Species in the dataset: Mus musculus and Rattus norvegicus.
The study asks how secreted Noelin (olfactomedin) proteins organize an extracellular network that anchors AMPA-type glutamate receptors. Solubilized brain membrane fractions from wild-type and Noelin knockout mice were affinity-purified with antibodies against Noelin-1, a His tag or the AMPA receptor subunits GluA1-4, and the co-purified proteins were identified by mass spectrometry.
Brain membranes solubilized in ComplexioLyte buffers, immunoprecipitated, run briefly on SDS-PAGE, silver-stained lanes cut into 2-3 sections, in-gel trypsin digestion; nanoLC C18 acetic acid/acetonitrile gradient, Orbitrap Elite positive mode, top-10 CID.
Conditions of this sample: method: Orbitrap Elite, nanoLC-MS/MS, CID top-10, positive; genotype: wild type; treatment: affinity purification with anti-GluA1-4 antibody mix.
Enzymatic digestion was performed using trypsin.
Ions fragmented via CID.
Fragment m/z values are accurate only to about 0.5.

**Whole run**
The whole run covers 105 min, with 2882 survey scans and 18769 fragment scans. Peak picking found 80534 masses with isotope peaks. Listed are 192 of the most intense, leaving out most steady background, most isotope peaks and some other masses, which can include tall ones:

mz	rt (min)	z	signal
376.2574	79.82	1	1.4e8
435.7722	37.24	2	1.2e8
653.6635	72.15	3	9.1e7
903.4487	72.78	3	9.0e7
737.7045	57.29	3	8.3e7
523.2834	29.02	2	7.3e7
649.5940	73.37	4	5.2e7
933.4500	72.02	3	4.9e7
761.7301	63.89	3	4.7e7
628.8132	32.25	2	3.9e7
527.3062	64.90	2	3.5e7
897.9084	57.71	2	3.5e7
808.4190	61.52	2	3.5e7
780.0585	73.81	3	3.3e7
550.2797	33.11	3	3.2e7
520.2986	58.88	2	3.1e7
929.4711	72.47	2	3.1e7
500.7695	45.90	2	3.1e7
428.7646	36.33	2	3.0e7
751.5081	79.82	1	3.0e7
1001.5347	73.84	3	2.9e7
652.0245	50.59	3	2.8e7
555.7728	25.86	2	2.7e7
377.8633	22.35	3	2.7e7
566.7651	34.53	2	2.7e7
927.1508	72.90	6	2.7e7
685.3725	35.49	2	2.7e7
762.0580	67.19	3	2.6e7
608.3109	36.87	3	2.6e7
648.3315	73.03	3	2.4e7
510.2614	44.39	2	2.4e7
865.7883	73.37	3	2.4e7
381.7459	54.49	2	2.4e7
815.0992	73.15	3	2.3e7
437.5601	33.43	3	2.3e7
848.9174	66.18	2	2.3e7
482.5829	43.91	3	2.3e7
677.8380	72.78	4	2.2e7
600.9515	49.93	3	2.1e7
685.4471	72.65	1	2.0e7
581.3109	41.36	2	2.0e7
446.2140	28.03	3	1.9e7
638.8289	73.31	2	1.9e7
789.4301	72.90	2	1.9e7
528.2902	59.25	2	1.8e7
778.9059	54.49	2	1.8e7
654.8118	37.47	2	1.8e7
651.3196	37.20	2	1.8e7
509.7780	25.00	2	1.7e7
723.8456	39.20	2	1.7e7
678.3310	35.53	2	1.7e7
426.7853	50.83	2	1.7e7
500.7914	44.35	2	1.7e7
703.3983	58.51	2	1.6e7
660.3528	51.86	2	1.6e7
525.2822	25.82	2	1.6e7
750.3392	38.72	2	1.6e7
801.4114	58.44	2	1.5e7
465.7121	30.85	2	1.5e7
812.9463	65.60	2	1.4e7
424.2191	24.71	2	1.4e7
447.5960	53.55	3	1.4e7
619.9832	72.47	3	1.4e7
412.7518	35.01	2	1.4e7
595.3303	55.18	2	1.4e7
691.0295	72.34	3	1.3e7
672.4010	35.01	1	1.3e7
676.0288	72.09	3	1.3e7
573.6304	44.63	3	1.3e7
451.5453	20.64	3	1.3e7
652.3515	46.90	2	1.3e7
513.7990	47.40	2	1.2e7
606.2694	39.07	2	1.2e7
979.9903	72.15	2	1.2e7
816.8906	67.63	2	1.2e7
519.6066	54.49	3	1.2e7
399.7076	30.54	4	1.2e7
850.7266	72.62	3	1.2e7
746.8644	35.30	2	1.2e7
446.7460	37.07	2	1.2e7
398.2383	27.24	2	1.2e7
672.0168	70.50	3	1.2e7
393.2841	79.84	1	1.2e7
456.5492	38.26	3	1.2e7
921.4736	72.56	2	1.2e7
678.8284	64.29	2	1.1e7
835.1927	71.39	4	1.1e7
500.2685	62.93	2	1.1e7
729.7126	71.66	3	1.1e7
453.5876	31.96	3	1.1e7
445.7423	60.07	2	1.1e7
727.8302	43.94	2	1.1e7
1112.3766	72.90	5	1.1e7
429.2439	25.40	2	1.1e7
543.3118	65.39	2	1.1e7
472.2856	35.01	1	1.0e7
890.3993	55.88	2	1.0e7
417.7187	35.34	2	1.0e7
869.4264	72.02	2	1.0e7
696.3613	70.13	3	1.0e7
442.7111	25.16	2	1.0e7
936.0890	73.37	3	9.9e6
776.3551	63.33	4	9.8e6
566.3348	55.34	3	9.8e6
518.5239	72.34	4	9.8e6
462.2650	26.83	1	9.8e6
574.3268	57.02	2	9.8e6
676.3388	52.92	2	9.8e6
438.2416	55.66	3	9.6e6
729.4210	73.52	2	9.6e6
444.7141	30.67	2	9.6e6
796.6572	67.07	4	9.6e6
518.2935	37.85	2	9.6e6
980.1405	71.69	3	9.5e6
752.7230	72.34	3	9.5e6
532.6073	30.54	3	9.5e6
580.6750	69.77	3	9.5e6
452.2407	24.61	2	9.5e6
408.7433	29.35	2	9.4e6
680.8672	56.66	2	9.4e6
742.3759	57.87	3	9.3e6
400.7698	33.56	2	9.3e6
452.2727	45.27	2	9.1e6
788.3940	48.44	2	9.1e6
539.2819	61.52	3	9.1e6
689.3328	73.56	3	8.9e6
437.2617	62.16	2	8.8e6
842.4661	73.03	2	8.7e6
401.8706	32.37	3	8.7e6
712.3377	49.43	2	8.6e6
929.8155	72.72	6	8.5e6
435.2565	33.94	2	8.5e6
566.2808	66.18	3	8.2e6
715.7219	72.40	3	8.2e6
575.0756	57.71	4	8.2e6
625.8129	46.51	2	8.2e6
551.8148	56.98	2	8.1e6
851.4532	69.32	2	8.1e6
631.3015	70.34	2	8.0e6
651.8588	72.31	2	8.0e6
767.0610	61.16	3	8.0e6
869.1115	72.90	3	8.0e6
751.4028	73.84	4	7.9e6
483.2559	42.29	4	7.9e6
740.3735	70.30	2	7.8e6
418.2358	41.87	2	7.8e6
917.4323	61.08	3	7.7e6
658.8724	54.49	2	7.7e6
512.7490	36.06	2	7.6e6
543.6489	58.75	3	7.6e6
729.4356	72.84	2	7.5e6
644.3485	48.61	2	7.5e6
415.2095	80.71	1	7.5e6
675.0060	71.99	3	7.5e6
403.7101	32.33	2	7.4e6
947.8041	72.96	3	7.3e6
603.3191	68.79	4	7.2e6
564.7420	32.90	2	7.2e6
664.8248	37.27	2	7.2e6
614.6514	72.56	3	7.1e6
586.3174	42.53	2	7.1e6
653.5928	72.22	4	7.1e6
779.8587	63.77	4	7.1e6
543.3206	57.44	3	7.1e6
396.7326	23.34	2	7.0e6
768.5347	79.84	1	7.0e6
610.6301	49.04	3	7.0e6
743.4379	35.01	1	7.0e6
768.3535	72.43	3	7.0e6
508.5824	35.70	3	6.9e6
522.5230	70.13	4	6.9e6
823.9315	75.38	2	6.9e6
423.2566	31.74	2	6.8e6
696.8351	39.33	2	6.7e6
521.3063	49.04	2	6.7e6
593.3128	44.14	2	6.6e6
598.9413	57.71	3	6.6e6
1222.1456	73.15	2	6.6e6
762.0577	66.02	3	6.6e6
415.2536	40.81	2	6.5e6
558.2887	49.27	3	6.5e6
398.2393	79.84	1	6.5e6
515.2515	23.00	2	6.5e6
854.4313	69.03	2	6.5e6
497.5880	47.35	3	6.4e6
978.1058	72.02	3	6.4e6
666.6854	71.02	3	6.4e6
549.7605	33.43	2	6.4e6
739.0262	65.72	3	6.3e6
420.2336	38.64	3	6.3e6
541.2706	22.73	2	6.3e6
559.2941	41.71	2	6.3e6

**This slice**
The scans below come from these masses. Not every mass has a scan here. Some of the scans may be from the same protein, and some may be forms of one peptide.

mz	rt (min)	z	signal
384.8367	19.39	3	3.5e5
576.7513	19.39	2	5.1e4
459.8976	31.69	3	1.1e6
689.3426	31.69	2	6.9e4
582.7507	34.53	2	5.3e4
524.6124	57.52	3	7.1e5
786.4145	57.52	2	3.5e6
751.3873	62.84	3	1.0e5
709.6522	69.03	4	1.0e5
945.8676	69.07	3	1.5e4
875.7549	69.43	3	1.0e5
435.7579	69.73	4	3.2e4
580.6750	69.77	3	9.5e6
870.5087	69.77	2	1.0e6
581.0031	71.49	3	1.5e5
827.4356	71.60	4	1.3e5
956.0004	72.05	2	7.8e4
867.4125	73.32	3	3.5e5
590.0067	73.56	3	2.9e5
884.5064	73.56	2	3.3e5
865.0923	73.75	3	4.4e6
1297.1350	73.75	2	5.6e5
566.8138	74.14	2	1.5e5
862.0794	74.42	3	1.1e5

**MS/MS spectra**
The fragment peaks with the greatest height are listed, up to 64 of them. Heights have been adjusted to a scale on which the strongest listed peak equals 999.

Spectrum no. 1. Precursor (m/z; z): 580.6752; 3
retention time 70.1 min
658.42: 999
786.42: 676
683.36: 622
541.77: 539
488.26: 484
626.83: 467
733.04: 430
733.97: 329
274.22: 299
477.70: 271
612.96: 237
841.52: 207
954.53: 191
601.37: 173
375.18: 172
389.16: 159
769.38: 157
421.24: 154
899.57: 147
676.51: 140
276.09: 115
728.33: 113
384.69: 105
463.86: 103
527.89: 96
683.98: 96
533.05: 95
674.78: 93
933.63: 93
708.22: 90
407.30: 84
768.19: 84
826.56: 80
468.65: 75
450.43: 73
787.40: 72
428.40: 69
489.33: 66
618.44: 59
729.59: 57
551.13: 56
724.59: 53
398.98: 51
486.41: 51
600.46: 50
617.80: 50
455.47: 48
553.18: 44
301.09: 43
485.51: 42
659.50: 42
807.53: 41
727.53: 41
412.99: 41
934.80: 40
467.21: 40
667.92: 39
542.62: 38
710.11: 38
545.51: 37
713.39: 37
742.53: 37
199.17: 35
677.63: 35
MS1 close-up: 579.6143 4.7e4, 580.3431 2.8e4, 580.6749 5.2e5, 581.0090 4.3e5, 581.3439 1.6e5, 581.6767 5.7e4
Top hit: FKVPQQILQGLVDVR
Assignment confidence: confident, 99%
Matched peaks: 658.42 y6, 786.42 y7, 683.36 y12++, 541.77 b9++, 488.26 y4, 626.83 b11++, 733.04 y13++, 274.22 y2, 477.70 b8++, 841.52 b7, 954.53 b8, 601.37 y5, 375.18 b3, 389.16 y3, 769.38 y7-NH3, 421.24 b7++, 899.57 y8, 676.51 b12++, 276.09 b2, 728.33 b6, 384.69 y7-H2O++, 450.43 y8++, 787.40 y7 iso1, 489.33 y4 iso1, 600.46 b5, 659.50 y6 iso1

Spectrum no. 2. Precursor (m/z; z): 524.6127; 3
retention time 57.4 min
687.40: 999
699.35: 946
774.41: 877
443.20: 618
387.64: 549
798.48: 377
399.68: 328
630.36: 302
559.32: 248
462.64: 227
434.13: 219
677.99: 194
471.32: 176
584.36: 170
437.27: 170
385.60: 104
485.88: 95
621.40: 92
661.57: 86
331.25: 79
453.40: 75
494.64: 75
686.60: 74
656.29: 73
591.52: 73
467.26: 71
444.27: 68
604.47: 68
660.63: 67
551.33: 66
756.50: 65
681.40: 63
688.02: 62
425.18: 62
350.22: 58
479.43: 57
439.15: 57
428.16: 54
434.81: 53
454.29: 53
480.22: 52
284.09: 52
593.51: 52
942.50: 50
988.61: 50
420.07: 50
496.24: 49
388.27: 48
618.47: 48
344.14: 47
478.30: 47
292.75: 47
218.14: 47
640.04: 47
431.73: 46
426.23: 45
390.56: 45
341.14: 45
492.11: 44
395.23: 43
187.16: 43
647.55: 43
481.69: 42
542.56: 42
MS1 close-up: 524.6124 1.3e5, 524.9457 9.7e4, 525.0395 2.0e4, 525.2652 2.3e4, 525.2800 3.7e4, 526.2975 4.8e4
Top hit: QDQVLDVSGADILAK
Assignment confidence: confident, 99%
Matched peaks: 687.40 y7, 699.35 b6, 774.41 y8, 443.20 b8++, 387.64 y8++, 798.48 b7, 399.68 b7++, 630.36 y6, 559.32 y5, 462.64 b9-H2O++, 434.13 b8-H2O++, 677.99 b13++, 471.32 b4, 584.36 b5, 437.27 y9++, 485.88 y10-H2O++, 621.40 b12++, 331.25 y3, 551.33 y11++, 681.40 b6-H2O, 942.50 b9, 988.61 y10, 218.14 y2

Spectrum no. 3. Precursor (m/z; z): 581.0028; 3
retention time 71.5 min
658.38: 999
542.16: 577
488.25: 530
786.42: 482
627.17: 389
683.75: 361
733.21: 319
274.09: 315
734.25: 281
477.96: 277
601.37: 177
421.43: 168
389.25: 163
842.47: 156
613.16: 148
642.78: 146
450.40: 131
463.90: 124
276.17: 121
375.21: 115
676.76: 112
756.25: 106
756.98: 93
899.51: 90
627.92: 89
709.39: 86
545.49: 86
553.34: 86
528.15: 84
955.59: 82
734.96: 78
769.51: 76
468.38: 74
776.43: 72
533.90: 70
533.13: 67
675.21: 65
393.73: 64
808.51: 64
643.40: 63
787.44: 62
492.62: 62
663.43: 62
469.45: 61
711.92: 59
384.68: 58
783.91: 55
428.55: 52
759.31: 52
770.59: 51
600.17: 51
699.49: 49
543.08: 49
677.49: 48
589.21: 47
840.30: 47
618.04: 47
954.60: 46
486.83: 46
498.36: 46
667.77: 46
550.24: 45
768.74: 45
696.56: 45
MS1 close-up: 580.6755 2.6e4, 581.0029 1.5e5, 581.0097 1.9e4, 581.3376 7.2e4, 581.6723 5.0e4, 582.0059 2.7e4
Relative to scan 1, the neutral mass is about 0.98 Da heavier. The peaks in common include scan 1's y4, y5, y6, y7, y8, y8++, y12++ and y13++.
Top hit: FKVPQQ[Deamidated]ILQGLVDVR
Assignment confidence: leaning, 70%
Other candidates: FKVPQ[Deamidated]QILQGLVDVR - doubtful, 30%
Matched peaks, taking the likeliest candidate: 658.38 y6, 542.16 b9++, 488.25 y4, 786.42 y7, 627.17 b11++, 683.75 y12++, 733.21 y13++, 274.09 y2, 601.37 y5, 389.25 y3, 842.47 b7, 450.40 y8++, 276.17 b2, 375.21 b3, 676.76 b12++, 899.51 y8, 955.59 b8, 393.73 y7++, 787.44 y7 iso1, 783.91 b14++

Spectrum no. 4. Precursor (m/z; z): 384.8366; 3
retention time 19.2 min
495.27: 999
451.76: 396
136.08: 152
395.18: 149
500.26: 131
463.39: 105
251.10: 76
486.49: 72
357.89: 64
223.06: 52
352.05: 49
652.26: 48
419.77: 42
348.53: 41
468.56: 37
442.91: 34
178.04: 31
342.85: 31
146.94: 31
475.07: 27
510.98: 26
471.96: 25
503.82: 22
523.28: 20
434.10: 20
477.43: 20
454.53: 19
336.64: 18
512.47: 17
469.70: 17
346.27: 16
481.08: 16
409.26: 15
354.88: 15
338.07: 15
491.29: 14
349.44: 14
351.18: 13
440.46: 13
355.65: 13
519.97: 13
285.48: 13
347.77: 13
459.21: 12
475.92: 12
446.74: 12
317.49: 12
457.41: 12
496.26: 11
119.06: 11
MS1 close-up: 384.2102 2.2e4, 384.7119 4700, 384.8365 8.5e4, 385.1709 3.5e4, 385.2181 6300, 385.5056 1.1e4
Top hit: YSLHENM[Oxidation]DK
Assignment confidence: confident, 99%
Matched peaks: 495.27 y8++, 451.76 y7++, 136.08 imm(Y), 395.18 y6++, 223.06 a2, 652.26 y5, 146.94 y1, 503.82 b8++, 523.28 y4

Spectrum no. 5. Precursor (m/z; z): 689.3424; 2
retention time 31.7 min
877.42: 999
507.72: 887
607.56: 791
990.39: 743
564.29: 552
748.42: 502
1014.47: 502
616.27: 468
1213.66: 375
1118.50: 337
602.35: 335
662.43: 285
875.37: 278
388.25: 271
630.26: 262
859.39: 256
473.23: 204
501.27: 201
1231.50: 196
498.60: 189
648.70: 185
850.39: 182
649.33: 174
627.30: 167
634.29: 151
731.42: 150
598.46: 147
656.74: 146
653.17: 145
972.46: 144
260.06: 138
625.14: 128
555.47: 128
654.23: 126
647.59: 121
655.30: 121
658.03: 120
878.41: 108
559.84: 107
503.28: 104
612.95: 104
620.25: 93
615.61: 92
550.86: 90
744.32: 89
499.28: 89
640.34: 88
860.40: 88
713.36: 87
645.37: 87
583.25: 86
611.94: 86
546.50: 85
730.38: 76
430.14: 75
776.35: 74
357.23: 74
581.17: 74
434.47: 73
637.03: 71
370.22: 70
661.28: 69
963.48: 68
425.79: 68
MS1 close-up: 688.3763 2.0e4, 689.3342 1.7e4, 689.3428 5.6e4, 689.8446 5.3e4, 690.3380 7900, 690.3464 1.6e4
Relative to scan 4, this peptide measures about 225.18 Da heavier. Shifted by that mass, divided by the ion's charge: that scan's b8++ to 616.27 (b10++ here), y4 to 748.42 (y6 here), y5 to 877.42 (y7 here), y6++ to 507.72 (y8++ here), y7++ to 564.29 (y9++ here).
Top hit: YSLHENMDKIK
Assignment confidence: confident, 99%
Matched peaks: 877.42 y7, 507.72 y8++, 990.39 b8, 564.29 y9++, 748.42 y6, 1014.47 y8, 616.27 b10++, 1118.50 b9, 875.37 b7, 388.25 y3, 630.26 b5, 859.39 y7-H2O, 473.23 a4, 501.27 b4, 1231.50 b10, 634.29 y5, 972.46 b8-H2O, 260.06 y2, 878.41 y7 iso1, 559.84 b9++, 503.28 y4, 744.32 b6, 730.38 y6-H2O, 370.22 y3-H2O

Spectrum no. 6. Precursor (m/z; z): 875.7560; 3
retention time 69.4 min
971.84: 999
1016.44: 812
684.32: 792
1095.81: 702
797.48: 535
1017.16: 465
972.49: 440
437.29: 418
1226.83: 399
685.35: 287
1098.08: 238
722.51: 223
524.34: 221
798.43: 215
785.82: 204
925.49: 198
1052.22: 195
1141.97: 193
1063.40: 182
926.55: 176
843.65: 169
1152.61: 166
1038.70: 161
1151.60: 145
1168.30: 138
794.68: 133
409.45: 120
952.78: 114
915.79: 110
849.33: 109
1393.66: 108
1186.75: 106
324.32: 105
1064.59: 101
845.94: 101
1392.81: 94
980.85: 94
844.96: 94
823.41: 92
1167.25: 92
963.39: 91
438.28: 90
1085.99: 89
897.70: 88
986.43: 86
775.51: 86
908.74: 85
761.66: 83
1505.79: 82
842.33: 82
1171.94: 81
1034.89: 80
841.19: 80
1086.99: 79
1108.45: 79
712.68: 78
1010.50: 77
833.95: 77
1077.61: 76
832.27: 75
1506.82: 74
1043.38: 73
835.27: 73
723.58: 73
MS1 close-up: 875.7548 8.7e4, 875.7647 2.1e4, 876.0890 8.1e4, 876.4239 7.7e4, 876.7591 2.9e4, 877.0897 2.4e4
Top hit: IPLIPSTPEEM[Oxidation]SEM[Oxidation]LQLC[Carbamidomethyl]SYVR
Assignment confidence: fairly confident, 90%
Matched peaks: 971.84 b17++, 684.32 y5, 797.48 y6, 437.29 y3, 685.35 y5 iso1, 722.51 b7, 524.34 y4, 798.43 y6 iso1, 925.49 y7, 1038.70 y8, 1151.60 y19++, 794.68 b14++, 952.78 y15++, 324.32 b3, 438.28 y3 iso1, 1085.99 y18-H2O++ or b19-H2O++, 1077.61 b10, 723.58 b7 iso1

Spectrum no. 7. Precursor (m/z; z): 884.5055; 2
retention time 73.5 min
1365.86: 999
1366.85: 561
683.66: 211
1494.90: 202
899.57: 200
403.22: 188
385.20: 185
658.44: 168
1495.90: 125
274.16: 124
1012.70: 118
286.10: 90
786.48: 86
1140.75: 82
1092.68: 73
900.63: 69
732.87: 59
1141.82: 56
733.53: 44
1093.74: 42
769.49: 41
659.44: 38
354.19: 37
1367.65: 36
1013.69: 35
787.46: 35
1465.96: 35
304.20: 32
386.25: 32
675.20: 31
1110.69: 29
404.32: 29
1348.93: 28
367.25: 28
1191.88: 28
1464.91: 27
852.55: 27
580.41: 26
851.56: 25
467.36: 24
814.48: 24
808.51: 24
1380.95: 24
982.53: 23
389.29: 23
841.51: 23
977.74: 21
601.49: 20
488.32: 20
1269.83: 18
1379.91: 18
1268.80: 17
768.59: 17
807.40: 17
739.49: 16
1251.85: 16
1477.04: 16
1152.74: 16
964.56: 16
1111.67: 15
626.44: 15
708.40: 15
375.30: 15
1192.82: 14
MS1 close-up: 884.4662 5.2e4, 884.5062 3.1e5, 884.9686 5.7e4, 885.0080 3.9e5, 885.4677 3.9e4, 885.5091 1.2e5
Compared with scan 1, this peptide measures about 27.99 Da heavier. Shared peaks include that scan's y2, y3, y4, y5, y6, y7, y8 and y12++. Shifted by that mass: that scan's b2 to 304.20, b3 to 403.22, b8 to 982.53.
Top hit: [Formyl]-FKVPQQILQGLVDVR
Assignment confidence: leaning, 65%
Other candidates: FK[Formyl]VPQQILQGLVDVR - doubtful, 25%; something else - doubtful, 10%
Matched peaks, taking the likeliest candidate: 1365.86 y12, 1366.85 y12 iso1, 683.66 y12++, 1494.90 b13, 899.57 y8, 403.22 b3, 385.20 b3-H2O, 658.44 y6, 1495.90 b13 iso1, 274.16 y2, 1012.70 y9, 286.10 b2-H2O, 786.48 y7, 1140.75 y10, 1092.68 b9-H2O, 900.63 y8 iso1, 1141.82 y10 iso1, 769.49 y7-NH3, 659.44 y6 iso1, 1013.69 y9 iso1, 787.46 y7 iso1, 304.20 b2, 1110.69 b9, 404.32 b3 iso1, 1348.93 y12-NH3, 1464.91 y13, 852.55 b7-NH3, 851.56 b7-H2O, 982.53 b8, 389.29 y3, 841.51 a7, 601.49 y5, 488.32 y4, 1379.91 b12, 964.56 b8-H2O, 1111.67 b9 iso1, 375.30 a3

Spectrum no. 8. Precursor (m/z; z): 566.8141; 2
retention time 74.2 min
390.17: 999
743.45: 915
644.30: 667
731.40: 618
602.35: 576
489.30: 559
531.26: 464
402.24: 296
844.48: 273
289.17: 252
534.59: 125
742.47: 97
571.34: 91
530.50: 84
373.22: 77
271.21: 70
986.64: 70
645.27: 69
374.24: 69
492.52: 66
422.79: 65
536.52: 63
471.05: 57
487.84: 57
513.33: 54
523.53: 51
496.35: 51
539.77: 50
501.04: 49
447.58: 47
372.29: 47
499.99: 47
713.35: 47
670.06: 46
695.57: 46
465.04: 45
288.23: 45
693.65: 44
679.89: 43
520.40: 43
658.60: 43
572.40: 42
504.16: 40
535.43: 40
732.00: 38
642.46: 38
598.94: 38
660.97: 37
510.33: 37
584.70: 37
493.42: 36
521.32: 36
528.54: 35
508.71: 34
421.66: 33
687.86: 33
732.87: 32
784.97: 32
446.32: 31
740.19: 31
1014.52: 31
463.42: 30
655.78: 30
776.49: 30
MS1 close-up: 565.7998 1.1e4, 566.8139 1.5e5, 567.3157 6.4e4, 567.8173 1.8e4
Top hit: [Formyl]-LFLEIVNEK
Assignment confidence: fairly confident, 90%
Matched peaks: 390.17 y3, 743.45 b6, 644.30 b5, 731.40 y6, 602.35 y5, 489.30 y4, 531.26 b4, 402.24 b3, 844.48 y7, 289.17 b2, 373.22 y3-NH3, 271.21 b2-H2O, 986.64 b8, 645.27 b5 iso1, 513.33 b4-H2O, 713.35 y6-H2O

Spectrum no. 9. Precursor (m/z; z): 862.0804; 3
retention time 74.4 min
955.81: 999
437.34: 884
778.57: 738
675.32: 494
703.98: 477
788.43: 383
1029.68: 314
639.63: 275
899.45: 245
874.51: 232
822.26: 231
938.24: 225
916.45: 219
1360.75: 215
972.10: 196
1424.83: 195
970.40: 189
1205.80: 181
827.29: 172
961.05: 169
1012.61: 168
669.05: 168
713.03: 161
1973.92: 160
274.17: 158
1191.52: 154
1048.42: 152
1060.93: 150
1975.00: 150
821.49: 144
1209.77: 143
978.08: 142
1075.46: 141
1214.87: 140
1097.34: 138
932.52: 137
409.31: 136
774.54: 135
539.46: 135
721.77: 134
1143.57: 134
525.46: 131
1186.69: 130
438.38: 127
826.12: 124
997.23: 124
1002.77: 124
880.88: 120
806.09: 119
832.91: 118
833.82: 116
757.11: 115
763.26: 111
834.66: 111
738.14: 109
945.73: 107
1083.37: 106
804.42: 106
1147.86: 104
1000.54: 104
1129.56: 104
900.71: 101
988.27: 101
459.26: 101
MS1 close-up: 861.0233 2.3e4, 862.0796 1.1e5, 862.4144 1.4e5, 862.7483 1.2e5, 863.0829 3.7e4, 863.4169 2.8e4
Top hit: IPLIPSTPEEMSEMLQLC[Trioxidation]SYVR
Assignment confidence: doubtful, 35%
Other candidates: something else - leaning, 65%
Matched peaks: 955.81 b17++, 437.34 y3 or b4, 778.57 b14++, 675.32 y5, 703.98 b13-H2O++, 788.43 y6, 1029.68 y8, 639.63 b12-H2O++, 874.51 y14-H2O++, 916.45 y7, 1424.83 b13, 1205.80 b21++, 1012.61 y8-NH3, 713.03 b13++, 274.17 y2, 539.46 b10++, 1143.57 y9-NH3, 826.12 b15-H2O++

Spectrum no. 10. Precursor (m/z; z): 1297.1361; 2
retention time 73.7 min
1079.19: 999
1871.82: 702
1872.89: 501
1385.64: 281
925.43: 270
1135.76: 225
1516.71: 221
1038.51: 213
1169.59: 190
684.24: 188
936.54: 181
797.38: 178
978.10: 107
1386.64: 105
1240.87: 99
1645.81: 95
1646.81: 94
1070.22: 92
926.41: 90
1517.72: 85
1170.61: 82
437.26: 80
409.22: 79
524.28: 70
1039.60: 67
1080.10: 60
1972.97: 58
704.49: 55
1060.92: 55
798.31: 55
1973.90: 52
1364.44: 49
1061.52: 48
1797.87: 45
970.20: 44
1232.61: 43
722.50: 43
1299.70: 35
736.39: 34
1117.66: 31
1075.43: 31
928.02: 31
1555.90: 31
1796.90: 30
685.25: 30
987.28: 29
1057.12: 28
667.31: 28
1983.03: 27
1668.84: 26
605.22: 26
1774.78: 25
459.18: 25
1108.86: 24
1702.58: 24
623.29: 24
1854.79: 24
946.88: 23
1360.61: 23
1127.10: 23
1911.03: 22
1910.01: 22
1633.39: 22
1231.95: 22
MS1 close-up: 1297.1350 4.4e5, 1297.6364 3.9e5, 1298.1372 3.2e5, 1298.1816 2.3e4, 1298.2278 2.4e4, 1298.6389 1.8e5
Compared with scan 6, this peptide measures about 31.99 Da lighter. The peaks in common include scan 6's b7, y4, y5, y6, y7 and y8. Shifted by that mass, divided by the ion's charge: that scan's y15++ to 936.54, y19++ to 1135.76.
Top hit: IPLIPSTPEEMSEMLQLC[Carbamidomethyl]SYVR
Assignment confidence: confident, 99%
Matched peaks: 1079.19 y18++, 1871.82 y15, 1872.89 y15 iso1, 1385.64 y11, 925.43 y7, 1135.76 y19++, 1516.71 y12, 1038.51 y8, 1169.59 y9, 684.24 y5, 936.54 y15++, 797.38 y6, 978.10 y16-H2O++, 1386.64 y11 iso1, 1240.87 y21++, 1645.81 y13, 1646.81 y13 iso1, 1070.22 y18-H2O++, 926.41 y7 iso1, 1517.72 y12 iso1, 1170.61 y9 iso1, 437.26 y3 or b4, 409.22 a4, 524.28 y4, 1039.60 y8 iso1, 1972.97 y16, 704.49 b7-H2O, 798.31 y6 iso1, 1973.90 y16 iso1, 722.50 b7, 1796.90 b16, 685.25 y5 iso1, 667.31 y5-NH3, 1668.84 b15, 1774.78 y14, 1854.79 y15-NH3, 1911.03 b17 iso1, 1910.01 b17

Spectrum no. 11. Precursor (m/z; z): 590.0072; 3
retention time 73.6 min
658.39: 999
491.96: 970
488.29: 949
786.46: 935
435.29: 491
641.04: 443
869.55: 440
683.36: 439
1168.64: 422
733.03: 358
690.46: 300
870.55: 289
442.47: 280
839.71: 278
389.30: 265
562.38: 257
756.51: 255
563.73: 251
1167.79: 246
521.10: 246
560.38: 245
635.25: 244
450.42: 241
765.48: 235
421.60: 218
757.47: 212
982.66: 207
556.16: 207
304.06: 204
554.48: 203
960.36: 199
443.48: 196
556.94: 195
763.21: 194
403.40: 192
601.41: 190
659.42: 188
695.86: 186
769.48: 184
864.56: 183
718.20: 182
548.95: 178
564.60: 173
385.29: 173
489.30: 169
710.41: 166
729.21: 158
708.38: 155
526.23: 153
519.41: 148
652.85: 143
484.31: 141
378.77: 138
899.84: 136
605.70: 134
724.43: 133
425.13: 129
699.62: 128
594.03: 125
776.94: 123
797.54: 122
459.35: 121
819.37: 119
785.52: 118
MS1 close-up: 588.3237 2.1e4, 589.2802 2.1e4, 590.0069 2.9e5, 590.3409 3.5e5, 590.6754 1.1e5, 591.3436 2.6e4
Top hit: FK[Formyl]VPQQILQGLVDVR
Assignment confidence: tentative, 50%
Other candidates: [Formyl]-FKVPQQILQGLVDVR - doubtful, 25%; something else - doubtful, 25%
Matched peaks, taking the likeliest candidate: 658.39 y6, 491.96 b8++, 488.29 y4, 786.46 y7, 435.29 b7++, 641.04 b11++, 869.55 b7, 683.36 y12++, 733.03 y13++, 690.46 b12++, 870.55 b7 iso1, 389.30 y3, 756.51 b6, 1167.79 b10, 635.25 y11++, 450.42 y8++, 982.66 b8, 556.16 b9++, 403.40 b3, 601.41 y5, 659.42 y6 iso1, 769.48 y7-NH3, 489.30 y4 iso1, 378.77 b6++, 797.54 b14++

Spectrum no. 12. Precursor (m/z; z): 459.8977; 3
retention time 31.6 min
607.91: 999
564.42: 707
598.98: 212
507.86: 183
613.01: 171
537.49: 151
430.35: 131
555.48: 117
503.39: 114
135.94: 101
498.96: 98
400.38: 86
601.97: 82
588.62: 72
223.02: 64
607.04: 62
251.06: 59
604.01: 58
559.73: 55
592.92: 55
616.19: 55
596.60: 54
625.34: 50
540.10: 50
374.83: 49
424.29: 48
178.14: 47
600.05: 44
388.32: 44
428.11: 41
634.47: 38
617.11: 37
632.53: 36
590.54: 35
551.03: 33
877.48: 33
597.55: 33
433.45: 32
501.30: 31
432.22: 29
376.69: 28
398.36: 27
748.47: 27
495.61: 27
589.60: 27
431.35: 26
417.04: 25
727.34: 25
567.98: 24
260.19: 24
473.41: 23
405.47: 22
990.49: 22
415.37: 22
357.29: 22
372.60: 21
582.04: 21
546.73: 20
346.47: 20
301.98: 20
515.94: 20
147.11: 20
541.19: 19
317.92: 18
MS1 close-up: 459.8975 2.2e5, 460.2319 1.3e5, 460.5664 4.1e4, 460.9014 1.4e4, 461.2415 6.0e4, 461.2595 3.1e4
The same neutral mass as scan 5, at another charge and at about the same time. Shared peaks include that scan's y2, y3, y4, y5, y6, y7, y8++ and y9++.
Top hit: YSLHENMDKIK
Assignment confidence: confident, 99%
Matched peaks: 607.91 y10++, 564.42 y9++, 598.98 y10-H2O++, 507.86 y8++, 430.35 y7-H2O++, 555.48 y9-H2O++, 503.39 y4, 135.94 imm(Y), 498.96 y8-H2O++, 223.02 a2, 251.06 b2, 559.73 b9++, 374.83 y6++, 388.32 y3, 634.47 y5, 877.48 y7, 501.30 b4, 748.47 y6, 260.19 y2, 990.49 b8, 147.11 y1

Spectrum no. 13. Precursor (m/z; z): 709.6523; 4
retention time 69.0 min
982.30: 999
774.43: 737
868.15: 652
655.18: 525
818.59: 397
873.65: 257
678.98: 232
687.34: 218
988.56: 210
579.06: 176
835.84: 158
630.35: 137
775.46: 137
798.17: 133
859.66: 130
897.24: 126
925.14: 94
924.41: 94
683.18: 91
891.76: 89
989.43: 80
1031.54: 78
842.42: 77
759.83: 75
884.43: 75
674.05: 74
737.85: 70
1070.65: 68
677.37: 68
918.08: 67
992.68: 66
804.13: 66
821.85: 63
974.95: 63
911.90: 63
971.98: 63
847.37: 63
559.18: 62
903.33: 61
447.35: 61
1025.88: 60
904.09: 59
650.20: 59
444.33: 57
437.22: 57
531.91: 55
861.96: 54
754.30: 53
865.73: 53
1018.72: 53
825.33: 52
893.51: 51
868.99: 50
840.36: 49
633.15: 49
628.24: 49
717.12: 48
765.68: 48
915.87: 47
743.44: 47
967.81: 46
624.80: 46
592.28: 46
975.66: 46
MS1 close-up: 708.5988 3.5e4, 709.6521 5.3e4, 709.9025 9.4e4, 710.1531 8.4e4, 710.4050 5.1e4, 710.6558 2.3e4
Compared with scan 2, this peptide measures about 1263.76 Da heavier. Shared peaks include scan 2's y6, y7, y8 and y10. Shifted by that mass, divided by the ion's charge: that scan's b7++ to 1031.54 (b18++ here).
Top hit: IKVPTQIIWGKQDQVLDVSGADILAK
Assignment confidence: confident, 99%
Matched peaks: 982.30 b17++, 774.43 y8, 868.15 b15++, 655.18 b17+++, 818.59 b14++, 873.65 y9 or b24+++, 687.34 y7, 988.56 y10, 579.06 b15+++, 835.84 b23+++, 630.35 y6, 775.46 y8 iso1, 798.17 b22+++, 897.24 b25+++, 924.41 b16++, 989.43 y10 iso1, 1031.54 b18++, 971.98 y18++, 444.33 y4, 893.51 b8

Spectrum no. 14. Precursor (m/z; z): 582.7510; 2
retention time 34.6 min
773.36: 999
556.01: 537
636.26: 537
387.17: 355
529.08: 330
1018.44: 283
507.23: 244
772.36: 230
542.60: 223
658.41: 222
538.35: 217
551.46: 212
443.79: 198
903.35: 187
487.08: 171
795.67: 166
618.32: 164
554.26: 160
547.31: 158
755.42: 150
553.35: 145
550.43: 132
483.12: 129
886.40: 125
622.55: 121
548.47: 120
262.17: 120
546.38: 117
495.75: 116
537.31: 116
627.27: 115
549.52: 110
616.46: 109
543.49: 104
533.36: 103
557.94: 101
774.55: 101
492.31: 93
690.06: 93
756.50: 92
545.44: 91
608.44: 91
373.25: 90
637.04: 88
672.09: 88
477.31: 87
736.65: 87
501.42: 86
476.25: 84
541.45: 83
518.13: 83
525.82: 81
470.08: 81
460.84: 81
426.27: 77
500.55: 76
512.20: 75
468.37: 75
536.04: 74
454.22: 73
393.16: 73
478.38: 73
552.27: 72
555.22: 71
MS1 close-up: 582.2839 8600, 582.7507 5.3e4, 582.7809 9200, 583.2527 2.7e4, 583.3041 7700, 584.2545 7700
Top hit: [Formyl]-YSLHENMDK
Assignment confidence: leaning, 70%
Other candidates: YS[Formyl]LHENMDK - doubtful, 20%
Matched peaks, taking the likeliest candidate: 773.36 y6, 636.26 y5, 387.17 y6++, 529.08 b4, 1018.44 b8, 507.23 y4, 772.36 b6, 658.41 b5, 903.35 b7, 886.40 y7, 262.17 y2, 774.55 y6 iso1, 512.20 b4-NH3, 393.16 y3

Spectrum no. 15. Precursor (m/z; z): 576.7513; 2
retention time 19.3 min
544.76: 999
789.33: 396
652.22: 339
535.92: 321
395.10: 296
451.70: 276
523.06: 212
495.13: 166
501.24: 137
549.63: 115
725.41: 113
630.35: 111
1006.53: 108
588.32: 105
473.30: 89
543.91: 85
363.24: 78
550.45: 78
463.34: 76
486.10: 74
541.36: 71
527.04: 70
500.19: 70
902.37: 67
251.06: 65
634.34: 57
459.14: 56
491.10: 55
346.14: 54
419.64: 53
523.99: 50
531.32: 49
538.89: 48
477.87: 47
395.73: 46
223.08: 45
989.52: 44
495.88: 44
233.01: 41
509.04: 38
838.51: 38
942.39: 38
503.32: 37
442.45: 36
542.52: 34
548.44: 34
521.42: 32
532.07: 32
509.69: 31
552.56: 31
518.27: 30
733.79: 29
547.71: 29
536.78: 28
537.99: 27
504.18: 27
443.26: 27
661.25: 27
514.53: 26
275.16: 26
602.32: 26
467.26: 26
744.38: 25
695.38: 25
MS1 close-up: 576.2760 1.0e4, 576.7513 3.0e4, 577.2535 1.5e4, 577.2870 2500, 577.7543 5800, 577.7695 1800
Same neutral mass as scan 4, in a different charge state and at about the same time. Shared peaks include that scan's y4, y5, y6++ and y7++.
Top hit: YSLHENM[Oxidation]DK
Assignment confidence: confident, 99%
Matched peaks: 789.33 y6, 652.22 y5, 395.10 y6++, 451.70 y7++, 523.06 y4, 501.24 b4, 630.35 b5, 1006.53 b8, 473.30 a4, 902.37 y7, 251.06 b2, 346.14 b3-H2O, 523.99 y4 iso1, 223.08 a2, 233.01 b2-H2O, 744.38 b6

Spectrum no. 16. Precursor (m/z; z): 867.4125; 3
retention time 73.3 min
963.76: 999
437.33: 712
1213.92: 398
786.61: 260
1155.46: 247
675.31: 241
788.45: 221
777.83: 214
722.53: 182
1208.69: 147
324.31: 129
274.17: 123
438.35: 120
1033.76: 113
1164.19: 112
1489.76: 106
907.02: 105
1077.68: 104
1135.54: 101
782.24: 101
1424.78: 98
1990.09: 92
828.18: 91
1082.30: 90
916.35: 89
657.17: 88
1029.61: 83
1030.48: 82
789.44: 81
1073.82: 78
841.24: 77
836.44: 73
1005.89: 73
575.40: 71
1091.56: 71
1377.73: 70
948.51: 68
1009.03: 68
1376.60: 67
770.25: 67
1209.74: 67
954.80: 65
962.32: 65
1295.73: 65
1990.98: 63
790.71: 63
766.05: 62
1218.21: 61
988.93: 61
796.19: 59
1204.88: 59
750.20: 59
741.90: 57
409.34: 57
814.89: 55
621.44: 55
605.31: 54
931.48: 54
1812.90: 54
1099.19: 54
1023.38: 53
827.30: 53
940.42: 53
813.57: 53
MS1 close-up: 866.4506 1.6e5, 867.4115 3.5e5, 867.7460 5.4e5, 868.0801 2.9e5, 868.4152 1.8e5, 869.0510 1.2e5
Relative to scan 6, this peptide measures about 25.03 Da lighter. The peaks in common include scan 6's b3, b7, b10 and y3.
Top hit: IPLIPSTPEEMSEM[Oxidation]LQLC[Trioxidation]SYVR
Assignment confidence: leaning, 80%
Other candidates: something else - doubtful, 20%
Matched peaks: 963.76 b17++, 437.33 y3, 1213.92 b21++, 786.61 b14++, 675.31 y5, 788.45 y6, 777.83 b14-H2O++ or b14-NH3++, 722.53 b7, 1208.69 b11, 324.31 b3, 274.17 y2, 438.35 y3 iso1, 1033.76 y17++, 1164.19 b20++, 907.02 b16++, 1077.68 b10, 1424.78 b13, 1082.30 y18++ or b19++, 916.35 y7, 1029.61 y8, 789.44 y6 iso1, 948.51 b9, 1209.74 b11 iso1, 954.80 b17-H2O++, 1295.73 b12, 1204.88 b21-H2O++, 409.34 a4, 621.44 b6, 1812.90 b16

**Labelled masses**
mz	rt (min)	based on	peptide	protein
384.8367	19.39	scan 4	YSLHENM[Oxidation]DK	Abhd6
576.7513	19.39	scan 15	YSLHENM[Oxidation]DK	Abhd6
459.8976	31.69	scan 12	YSLHENMDKIK	Abhd6
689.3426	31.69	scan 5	YSLHENMDKIK	Abhd6
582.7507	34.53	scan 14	[Formyl]-YSLHENMDK (site uncertain)	Abhd6
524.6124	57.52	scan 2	QDQVLDVSGADILAK	Abhd6
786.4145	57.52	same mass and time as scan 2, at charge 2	QDQVLDVSGADILAK	Abhd6
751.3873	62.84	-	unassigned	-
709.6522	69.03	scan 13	IKVPTQIIWGKQDQVLDVSGADILAK	Abhd6
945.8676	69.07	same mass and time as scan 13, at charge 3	IKVPTQIIWGKQDQVLDVSGADILAK	Abhd6
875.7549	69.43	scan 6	IPLIPSTPEEM[Oxidation]SEM[Oxidation]LQLC[Carbamidomethyl]SYVR	Abhd6
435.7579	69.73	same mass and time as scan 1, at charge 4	FKVPQQILQGLVDVR	Abhd6
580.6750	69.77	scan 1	FKVPQQILQGLVDVR	Abhd6
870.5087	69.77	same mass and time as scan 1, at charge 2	FKVPQQILQGLVDVR	Abhd6
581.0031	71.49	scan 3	FKVPQQ[Deamidated]ILQGLVDVR (site uncertain)	Abhd6
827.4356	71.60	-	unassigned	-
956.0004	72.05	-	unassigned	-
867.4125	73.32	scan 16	IPLIPSTPEEMSEM[Oxidation]LQLC[Trioxidation]SYVR (uncertain)	Abhd6, if the peptide is right
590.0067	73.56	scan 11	FK[Formyl]VPQQILQGLVDVR (only a guess)	Abhd6, if the peptide is right
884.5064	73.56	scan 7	[Formyl]-FKVPQQILQGLVDVR (site uncertain)	Abhd6
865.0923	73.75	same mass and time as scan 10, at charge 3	IPLIPSTPEEMSEMLQLC[Carbamidomethyl]SYVR	Abhd6
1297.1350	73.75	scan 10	IPLIPSTPEEMSEMLQLC[Carbamidomethyl]SYVR	Abhd6
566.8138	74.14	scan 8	[Formyl]-LFLEIVNEK	Abhd6
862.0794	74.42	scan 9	IPLIPSTPEEMSEMLQLC[Trioxidation]SYVR (only a guess)	Abhd6, if the peptide is right

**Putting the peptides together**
- Scans 1, 2, 3, 4, 5, 6, 7, 8, 10, 12, 13, 14 and 15: 7 peptides of Monoacylglycerol lipase ABHD6 (Abhd6, Q8R2Y0). These scans cover residues 200-236, 246-254 and 257-291 of its 336 residues. Scans 9, 11 and 16 may belong here too.